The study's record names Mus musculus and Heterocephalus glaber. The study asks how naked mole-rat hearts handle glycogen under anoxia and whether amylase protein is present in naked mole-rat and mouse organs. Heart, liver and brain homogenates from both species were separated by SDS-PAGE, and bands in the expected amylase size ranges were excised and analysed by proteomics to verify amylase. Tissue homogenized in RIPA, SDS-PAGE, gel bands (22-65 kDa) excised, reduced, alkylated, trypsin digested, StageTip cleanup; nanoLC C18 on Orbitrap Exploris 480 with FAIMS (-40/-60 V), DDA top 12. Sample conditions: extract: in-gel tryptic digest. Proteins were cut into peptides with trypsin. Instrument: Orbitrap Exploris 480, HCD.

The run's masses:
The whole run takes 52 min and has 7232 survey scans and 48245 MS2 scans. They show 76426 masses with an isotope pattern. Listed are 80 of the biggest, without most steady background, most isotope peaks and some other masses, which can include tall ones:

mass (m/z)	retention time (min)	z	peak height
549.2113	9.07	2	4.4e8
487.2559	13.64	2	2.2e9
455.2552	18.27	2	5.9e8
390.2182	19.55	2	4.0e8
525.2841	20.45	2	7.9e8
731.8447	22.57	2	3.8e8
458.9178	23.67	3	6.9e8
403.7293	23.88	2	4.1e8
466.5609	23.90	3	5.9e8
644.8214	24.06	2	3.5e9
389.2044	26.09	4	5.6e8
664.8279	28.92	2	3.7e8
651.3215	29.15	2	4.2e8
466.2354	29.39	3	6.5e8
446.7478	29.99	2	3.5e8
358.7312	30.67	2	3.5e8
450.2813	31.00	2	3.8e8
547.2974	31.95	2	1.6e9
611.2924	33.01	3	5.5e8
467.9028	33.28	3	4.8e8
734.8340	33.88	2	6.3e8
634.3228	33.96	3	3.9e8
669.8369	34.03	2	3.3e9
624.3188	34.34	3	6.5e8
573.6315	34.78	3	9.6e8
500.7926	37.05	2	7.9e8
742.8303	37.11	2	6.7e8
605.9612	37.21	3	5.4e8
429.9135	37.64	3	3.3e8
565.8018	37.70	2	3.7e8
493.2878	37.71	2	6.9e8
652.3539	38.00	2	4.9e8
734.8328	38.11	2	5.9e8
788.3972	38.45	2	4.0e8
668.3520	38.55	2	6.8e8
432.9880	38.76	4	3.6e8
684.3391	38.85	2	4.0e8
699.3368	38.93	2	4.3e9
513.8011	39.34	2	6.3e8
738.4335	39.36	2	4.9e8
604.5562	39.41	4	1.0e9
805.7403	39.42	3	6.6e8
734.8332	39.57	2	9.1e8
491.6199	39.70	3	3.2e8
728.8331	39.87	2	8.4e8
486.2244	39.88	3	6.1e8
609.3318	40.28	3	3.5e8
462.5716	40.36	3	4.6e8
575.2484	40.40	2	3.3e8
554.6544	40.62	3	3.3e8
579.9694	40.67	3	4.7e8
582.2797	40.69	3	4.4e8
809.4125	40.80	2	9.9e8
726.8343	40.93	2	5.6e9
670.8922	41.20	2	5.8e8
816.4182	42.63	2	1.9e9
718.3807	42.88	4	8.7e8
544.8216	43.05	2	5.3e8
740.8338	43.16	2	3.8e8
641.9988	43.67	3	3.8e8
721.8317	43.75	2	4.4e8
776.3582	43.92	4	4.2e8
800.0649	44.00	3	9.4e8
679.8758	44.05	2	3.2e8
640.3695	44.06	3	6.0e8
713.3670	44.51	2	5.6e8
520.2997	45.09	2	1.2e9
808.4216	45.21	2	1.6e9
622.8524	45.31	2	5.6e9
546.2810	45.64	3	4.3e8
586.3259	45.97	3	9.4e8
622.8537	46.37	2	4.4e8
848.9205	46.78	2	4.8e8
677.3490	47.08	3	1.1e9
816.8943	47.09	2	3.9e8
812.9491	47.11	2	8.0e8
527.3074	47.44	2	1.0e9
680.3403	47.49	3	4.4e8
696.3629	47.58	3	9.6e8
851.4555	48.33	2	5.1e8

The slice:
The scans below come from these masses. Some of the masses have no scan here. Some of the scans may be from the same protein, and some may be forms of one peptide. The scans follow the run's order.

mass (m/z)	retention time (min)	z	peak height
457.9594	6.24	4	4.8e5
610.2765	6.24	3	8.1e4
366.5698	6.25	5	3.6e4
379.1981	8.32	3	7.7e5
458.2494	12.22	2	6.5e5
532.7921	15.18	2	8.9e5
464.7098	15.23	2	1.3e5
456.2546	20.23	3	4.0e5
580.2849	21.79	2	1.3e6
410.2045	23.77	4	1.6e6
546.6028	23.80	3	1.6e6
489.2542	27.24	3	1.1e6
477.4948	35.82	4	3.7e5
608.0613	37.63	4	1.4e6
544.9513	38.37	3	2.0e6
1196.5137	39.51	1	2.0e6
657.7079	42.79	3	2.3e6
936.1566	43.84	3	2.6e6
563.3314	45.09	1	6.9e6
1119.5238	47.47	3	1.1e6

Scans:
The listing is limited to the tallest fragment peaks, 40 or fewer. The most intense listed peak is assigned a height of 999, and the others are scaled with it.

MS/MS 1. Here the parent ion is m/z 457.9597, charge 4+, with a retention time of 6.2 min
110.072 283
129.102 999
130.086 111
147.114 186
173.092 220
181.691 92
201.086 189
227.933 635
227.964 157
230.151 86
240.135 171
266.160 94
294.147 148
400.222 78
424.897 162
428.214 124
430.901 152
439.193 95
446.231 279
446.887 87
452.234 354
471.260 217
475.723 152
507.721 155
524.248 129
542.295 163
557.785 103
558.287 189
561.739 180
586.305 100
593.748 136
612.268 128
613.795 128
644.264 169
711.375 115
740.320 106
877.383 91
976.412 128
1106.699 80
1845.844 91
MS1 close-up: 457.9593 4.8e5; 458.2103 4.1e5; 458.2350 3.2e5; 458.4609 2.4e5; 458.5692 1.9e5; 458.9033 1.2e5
Assignment: AKAEAATGDHHTDTEM(ox)K
Est. probability: 99%
Fragment matches:
mz,ion
110.072,imm H
129.102,y1-H2O
130.086,y1-NH3
147.114,y1
230.151,y2-CH4SO
294.147,y2
400.222,b4
439.193,y7++
471.260,b5
475.723,y8-CH4SO++
507.721,y8++
524.248,y4
542.295,b6
593.748,y10++
644.264,y11++
740.320,y6
877.383,y7

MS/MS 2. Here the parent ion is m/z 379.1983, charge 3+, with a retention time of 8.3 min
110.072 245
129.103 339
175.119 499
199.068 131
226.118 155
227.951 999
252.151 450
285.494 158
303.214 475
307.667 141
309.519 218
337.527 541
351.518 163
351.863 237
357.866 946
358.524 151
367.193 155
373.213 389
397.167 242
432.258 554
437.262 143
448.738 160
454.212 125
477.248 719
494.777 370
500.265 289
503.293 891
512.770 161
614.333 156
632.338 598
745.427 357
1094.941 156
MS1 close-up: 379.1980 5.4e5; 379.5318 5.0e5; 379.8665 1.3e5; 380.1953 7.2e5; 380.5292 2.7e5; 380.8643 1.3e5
Assignment: M(ox)DKLEAEKR
Est. probability: 99%
Fragment matches:
mz,ion
175.119,y1
252.151,y4++
303.214,y2
307.667,y5-H2O++
357.866,prec-CH4SO+++
373.213,y6++
432.258,y3
437.262,y7++
494.777,y8++
503.293,y4
614.333,y5-H2O
632.338,y5
745.427,y6

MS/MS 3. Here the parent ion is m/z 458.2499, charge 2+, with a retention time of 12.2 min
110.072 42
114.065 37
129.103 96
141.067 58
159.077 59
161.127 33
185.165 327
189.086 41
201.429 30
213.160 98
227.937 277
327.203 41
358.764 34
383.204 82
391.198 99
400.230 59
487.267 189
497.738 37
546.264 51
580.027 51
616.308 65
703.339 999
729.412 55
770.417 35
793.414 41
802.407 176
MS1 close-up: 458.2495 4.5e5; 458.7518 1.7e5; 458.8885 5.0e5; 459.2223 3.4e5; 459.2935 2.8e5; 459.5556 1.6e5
Assignment: IVSESPQR
Est. probability: 99%
Fragment matches:
mz,ion
185.165,a2
213.160,b2
383.204,y3-NH3
400.230,y3
487.267,y4
616.308,y5
703.339,y6
802.407,y7

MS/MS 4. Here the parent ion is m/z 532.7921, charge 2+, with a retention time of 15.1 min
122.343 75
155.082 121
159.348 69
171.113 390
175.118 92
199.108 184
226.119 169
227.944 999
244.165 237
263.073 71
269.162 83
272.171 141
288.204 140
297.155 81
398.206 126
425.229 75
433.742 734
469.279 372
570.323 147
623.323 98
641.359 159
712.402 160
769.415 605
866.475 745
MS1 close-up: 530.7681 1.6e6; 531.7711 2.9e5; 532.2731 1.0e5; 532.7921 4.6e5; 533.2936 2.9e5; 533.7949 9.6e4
Assignment: PTPGAATPQPK
Est. probability: 99%
Fragment matches:
mz,ion
155.082,internal PG
171.113,a2
199.108,b2
226.119,internal PQ
244.165,y2
297.155,internal PGAA
398.206,internal ATPQ
425.229,y9-NH3++
433.742,y9++
469.279,y4
570.323,y5
641.359,y6
712.402,y7
769.415,y8
866.475,y9

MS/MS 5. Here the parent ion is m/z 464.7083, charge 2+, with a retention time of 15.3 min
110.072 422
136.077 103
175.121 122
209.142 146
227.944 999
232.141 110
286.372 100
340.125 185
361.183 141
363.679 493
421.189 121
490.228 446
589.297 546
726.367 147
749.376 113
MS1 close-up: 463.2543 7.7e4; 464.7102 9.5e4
Assignment: SDHVEEGR
Est. probability: 99%
Fragment matches:
mz,ion
110.072,imm H
175.121,y1
232.141,y2
340.125,b3
361.183,y3
363.679,y6++
421.189,y7++
490.228,y4
589.297,y5
726.367,y6

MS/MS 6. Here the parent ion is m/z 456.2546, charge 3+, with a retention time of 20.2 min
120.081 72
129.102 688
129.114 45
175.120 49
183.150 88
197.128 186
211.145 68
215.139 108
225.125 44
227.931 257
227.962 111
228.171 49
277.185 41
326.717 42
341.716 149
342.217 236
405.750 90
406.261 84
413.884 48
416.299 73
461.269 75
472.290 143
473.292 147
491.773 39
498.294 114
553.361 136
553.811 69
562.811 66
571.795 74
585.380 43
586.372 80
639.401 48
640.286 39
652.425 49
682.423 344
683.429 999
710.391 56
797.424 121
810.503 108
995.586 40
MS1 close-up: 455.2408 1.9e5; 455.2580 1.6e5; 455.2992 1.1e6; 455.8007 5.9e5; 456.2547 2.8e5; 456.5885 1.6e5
Assignment: ELEGQSAVHLKR
Est. probability: 99%
Fragment matches:
mz,ion
129.114,imm R
175.120,y1
215.139,a2
225.125,b2-H2O
277.185,y4++
326.717,y5++
405.750,y7++
416.299,y3
461.269,y8-NH3++
498.294,y9++
553.361,y4
553.811,y10-H2O++
562.811,y10++
652.425,y5
810.503,y7
995.586,y9

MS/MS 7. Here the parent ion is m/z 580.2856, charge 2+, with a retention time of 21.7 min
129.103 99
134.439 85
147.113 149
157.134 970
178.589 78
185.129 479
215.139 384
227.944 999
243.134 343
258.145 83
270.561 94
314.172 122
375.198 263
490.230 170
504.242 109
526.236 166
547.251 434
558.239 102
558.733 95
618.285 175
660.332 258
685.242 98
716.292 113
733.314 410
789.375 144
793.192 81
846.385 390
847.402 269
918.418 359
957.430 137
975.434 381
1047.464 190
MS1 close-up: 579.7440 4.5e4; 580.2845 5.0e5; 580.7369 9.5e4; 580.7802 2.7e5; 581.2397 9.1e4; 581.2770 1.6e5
Assignment: ALELDNNNEK
Est. probability: 99%
Fragment matches:
mz,ion
129.103,y1-H2O
147.113,y1
157.134,a2
185.129,b2
258.145,y2-H2O
314.172,b3
504.242,y4
618.285,y5
716.292,y6-NH3
733.314,y6
957.430,y8-H2O
975.434,y8
Probable second peptide in the scan: IEEELGDEAR, 2+, precursor 580.78. Ions: b2 243.134, y3 375.198, y4 490.230, y5 547.251, y6 660.332, y7 789.375, y8 918.418, y9 1047.464

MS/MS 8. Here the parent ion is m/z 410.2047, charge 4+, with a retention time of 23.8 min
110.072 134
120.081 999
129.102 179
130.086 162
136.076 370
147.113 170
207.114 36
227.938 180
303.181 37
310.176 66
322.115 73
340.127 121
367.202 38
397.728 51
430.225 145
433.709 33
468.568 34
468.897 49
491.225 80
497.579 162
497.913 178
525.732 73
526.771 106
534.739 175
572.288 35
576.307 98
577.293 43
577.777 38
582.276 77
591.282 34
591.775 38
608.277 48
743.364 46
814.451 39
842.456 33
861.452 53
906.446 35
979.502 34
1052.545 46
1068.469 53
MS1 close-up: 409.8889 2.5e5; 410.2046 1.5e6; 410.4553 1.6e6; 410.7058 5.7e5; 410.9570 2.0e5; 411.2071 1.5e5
Assignment: FSDHVEEGRASIYK
Est. probability: 99%
Fragment matches:
mz,ion
110.072,imm H
120.081,imm F
129.102,y1-H2O
130.086,y1-NH3
136.076,imm Y
147.113,y1
207.114,a2
310.176,y2
322.115,internal SDH-H2O
340.127,internal SDH
397.728,y7++
430.225,y11+++
468.568,y12+++
468.897,y12+++ isotope
497.579,y13+++
497.913,y13+++ isotope
526.771,y9++
576.307,y10++
608.277,b11++
1052.545,y9

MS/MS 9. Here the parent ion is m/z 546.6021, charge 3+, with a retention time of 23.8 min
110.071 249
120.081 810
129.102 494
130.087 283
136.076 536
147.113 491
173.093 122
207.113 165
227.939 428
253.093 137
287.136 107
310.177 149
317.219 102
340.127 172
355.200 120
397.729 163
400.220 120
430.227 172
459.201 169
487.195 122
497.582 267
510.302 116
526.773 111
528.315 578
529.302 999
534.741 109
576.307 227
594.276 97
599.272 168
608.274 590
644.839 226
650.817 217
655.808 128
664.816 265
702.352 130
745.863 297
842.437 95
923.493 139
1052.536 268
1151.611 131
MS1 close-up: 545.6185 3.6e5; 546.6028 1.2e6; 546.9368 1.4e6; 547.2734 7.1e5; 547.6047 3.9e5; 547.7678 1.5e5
Same neutral mass as scan 8, in a different charge state and at about the same time. Recurring here: that scan's y1, y2, y7++, y9, y9++, y10++, y11+++ and y13+++.
Assignment: FSDHVEEGRASIYK
Est. probability: 99%
Fragment matches:
mz,ion
110.071,imm H
120.081,imm F
129.102,y1-H2O
130.087,y1-NH3
136.076,imm Y
147.113,y1
207.113,a2
253.093,internal DH
310.177,y2
340.127,internal SDH
397.729,y7++
430.227,y11+++
459.201,a4
487.195,b4
497.582,y13+++
526.773,y9++
576.307,y10++
599.272,b11-H2O++
608.274,b11++
644.839,y11++
655.808,b12-H2O++
664.816,b12++
702.352,y12++
745.863,y13++
923.493,y8
1052.536,y9
1151.611,y10

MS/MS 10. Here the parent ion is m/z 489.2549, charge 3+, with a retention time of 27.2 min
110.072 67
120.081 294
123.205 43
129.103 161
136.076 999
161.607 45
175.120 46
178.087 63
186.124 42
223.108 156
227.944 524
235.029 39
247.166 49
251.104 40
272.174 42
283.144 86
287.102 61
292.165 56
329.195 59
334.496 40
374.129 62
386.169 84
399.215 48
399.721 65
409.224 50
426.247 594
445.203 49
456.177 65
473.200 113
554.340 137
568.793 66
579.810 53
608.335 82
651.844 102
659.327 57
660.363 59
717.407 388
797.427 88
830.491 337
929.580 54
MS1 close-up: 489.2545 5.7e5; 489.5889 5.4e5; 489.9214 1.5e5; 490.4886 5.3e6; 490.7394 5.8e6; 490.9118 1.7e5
Assignment: YSGDNVIYKPPGR
Est. probability: 99%
Fragment matches:
mz,ion
136.076,imm Y
175.120,y1
223.108,a2
251.104,b2
292.165,internal YK
329.195,y3
374.129,internal SGDN
386.169,internal GDNV
409.224,y4-NH3
426.247,y4
554.340,y5
579.810,y10++
608.335,y11++
651.844,y12++
717.407,y6
830.491,y7

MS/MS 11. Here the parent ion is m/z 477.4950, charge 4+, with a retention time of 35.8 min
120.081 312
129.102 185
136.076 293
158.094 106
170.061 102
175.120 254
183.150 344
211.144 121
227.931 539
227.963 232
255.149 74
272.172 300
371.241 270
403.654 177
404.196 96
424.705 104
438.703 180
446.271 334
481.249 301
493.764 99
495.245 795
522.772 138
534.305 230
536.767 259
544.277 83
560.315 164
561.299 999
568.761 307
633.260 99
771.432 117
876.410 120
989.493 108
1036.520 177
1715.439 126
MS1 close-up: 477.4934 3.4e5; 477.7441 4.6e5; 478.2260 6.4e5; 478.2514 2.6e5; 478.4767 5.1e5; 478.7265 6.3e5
Assignment: FKHENYGLM(ox)PLN(deam)GTLR
Est. probability: 85%
Fragment matches:
mz,ion
120.081,imm F
136.076,imm Y
158.094,y1-NH3
175.120,y1
183.150,internal PL-CO
211.144,internal PL
371.241,y3-H2O
438.703,b7++
446.271,y4
495.245,b8++
544.277,y5-NH3
561.299,y5
568.761,b9++
771.432,y7
876.410,b7
989.493,b8

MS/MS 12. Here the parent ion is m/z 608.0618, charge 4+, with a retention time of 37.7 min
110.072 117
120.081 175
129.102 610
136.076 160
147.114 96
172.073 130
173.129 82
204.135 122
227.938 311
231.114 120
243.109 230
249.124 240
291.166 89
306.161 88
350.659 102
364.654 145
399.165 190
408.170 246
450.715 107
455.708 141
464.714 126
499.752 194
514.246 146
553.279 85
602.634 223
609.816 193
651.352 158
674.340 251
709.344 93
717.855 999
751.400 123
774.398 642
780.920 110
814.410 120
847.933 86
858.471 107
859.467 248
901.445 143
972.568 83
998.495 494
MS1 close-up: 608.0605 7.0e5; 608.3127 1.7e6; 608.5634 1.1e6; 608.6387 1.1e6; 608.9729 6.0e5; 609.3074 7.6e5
Assignment: M(ox)EKGEHSIVYLKPSYGFGSVGK
Est. probability: 90%
Fragment matches:
mz,ion
110.072,imm H
120.081,imm F
129.102,y1-H2O
136.076,imm Y
147.114,y1
204.135,y2
364.654,b6++
399.165,b7-H2O++
408.170,b7++
455.708,b8-H2O++
464.714,b8++
499.752,y10++
514.246,b9++
651.352,y7
751.400,y14++
814.410,y8
901.445,y9
998.495,y10

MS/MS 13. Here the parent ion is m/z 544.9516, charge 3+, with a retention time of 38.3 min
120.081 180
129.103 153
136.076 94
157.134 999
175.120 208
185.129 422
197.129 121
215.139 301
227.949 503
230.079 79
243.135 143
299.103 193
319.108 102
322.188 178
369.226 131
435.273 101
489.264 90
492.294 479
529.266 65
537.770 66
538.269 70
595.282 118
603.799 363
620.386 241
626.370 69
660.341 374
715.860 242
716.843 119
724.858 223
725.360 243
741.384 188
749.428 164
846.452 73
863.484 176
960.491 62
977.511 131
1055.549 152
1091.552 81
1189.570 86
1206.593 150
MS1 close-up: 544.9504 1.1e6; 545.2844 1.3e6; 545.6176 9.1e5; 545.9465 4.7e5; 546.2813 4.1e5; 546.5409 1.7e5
Against scan 7, the neutral mass is about 473.28 Da heavier. Recurring here: scan 7's b2. Shifted by that mass: scan 7's y1 to 620.386 (y5 here), y4 to 977.511 (y8 here), y5 to 1091.552 (y9 here), y6 to 1206.593 (y10 here).
Assignment: ALELDNNNEKGLFR
Est. probability: 99%
Fragment matches:
mz,ion
120.081,imm F
157.134,a2
175.120,y1
185.129,b2
215.139,internal LE-CO
230.079,internal DN
243.135,internal LE
322.188,y2
435.273,y3
489.264,y8++
492.294,y4
537.770,y9-NH3++
538.269,y9-NH3++ isotope
595.282,y10-NH3++
603.799,y10++
620.386,y5
660.341,y11++
715.860,y12-H2O++
724.858,y12++
725.360,y12++ isotope
749.428,y6
846.452,y7-NH3
863.484,y7
960.491,y8-NH3
977.511,y8
1091.552,y9
1189.570,y10-NH3
1206.593,y10

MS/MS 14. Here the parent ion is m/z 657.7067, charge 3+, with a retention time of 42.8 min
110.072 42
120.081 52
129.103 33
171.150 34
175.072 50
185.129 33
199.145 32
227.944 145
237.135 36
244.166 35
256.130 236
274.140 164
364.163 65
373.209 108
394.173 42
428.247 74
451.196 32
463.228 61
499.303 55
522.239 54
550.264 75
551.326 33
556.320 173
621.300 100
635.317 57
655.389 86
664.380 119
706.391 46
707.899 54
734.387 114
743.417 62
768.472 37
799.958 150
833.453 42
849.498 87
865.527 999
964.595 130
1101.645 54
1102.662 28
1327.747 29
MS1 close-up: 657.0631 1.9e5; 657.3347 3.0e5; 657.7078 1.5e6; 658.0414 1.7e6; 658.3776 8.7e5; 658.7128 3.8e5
Assignment: SSVVLASPEHVPLVGPVAGR
Est. probability: 99%
Fragment matches:
mz,ion
110.072,imm H
171.150,internal VV-CO
175.072,b2
185.129,internal LA
199.145,internal VV
237.135,internal HV
256.130,b3-H2O
274.140,b3
364.163,internal PEH
373.209,b4
451.196,internal SPEH
463.228,internal PEHV
499.303,y5
551.326,y11++
556.320,y6
655.389,y7
664.380,y13++
707.899,y14++
743.417,y15++
768.472,y8
799.958,y16++
849.498,y17++
865.527,y9
964.595,y10
1101.645,y11
1327.747,y13

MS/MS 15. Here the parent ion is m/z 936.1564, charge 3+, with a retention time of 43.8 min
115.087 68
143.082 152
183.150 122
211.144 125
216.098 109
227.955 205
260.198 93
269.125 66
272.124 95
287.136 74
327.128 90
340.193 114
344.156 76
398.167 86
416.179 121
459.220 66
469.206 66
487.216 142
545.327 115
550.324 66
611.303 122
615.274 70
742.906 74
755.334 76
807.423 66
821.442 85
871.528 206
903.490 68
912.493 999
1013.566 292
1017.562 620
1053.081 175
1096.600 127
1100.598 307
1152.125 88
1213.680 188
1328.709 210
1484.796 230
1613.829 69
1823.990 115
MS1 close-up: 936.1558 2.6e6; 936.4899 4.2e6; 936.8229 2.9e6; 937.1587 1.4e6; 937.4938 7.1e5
Assignment: AAESGAQSAPLPLEGVDISPKQDEGVLK
Est. probability: 99%
Fragment matches:
mz,ion
115.087,a2
143.082,b2
183.150,internal PL-CO
211.144,internal PL
216.098,internal QS
260.198,y2
269.125,internal AQS-H2O
272.124,b3
287.136,internal AQS
344.156,internal SGAQ
398.167,b5-H2O
416.179,b5
459.220,a6
469.206,b6-H2O
487.216,b6
545.327,y5
550.324,internal PLPLE
611.303,internal PLEGVD
615.274,b7
742.906,y14++
755.334,b9-H2O
807.423,y15++
903.490,y17-H2O++
912.493,y17++
1013.566,y9
1017.562,y19++
1053.081,y20++
1096.600,y21++
1100.598,y10
1152.125,y22-NH3++
1213.680,y11
1328.709,y12
1484.796,y14
1613.829,y15
1823.990,y17

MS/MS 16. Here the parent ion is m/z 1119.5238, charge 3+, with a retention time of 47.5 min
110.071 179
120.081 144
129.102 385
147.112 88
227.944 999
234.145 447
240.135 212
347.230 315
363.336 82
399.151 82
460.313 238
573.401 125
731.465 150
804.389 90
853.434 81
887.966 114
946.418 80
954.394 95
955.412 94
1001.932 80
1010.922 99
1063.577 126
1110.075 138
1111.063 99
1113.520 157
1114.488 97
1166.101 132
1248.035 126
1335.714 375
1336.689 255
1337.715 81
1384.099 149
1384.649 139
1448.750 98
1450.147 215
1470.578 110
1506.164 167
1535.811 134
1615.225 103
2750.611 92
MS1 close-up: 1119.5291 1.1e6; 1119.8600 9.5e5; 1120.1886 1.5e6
Assignment: no peptide assigned

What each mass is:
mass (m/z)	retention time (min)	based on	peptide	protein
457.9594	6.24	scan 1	AKAEAATGDHHTDTEM(ox)K	FKBP4
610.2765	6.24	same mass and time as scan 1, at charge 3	AKAEAATGDHHTDTEM(ox)K	FKBP4
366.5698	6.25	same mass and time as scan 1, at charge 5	AKAEAATGDHHTDTEM(ox)K	FKBP4
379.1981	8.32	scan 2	M(ox)DKLEAEKR	Ankyrin-3 (G5BXS3)
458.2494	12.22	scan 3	IVSESPQR	Acyl-CoA synthetase family member 3, mitochondrial (G5API9)
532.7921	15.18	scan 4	PTPGAATPQPK	Tyrosine 3-monooxygenase (A0AAX6PH44)
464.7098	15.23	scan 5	SDHVEEGR	Dimethylaniline monooxygenase [N-oxide-forming] 3 (G5BGT6)
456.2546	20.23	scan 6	ELEGQSAVHLKR	CAPN1
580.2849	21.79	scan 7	ALELDNNNEK	FKBP4
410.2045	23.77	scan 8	FSDHVEEGRASIYK	Dimethylaniline monooxygenase [N-oxide-forming] 3 (G5BGT6)
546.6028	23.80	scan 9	FSDHVEEGRASIYK	Dimethylaniline monooxygenase [N-oxide-forming] 3 (G5BGT6)
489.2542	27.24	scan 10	YSGDNVIYKPPGR	Erp44
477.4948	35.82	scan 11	FKHENYGLM(ox)PLN(deam)GTLR	Dimethylaniline monooxygenase [N-oxide-forming] 3 (G5BGT6)
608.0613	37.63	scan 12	M(ox)EKGEHSIVYLKPSYGFGSVGK	FKBP4
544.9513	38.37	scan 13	ALELDNNNEKGLFR	FKBP4
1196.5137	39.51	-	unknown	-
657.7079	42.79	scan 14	SSVVLASPEHVPLVGPVAGR	Acyl-CoA synthetase family member 3, mitochondrial (G5API9)
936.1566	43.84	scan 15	AAESGAQSAPLPLEGVDISPKQDEGVLK	FKBP4
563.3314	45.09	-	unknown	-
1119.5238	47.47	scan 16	unknown	-

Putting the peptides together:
- Scans 1, 7, 12, 13 and 15: 5 peptides of peptidylprolyl isomerase (FKBP4, A0A0P6JID0, Heterocephalus glaber). These scans cover residues 8-35, 211-232, 345-358 and 425-441 of its 459 residues.
- Scans 3 and 14: 2 peptides of Acyl-CoA synthetase family member 3, mitochondrial (GW7_12433, G5API9, Heterocephalus glaber). These scans cover residues 143-162 and 541-548 of its 793 residues.
- Scans 5, 8, 9 and 11: 3 peptides of Dimethylaniline monooxygenase [N-oxide-forming] 3 (LOC101711325, G5BGT6, Heterocephalus glaber). These scans cover residues 43-56 and 264-279 of its 532 residues.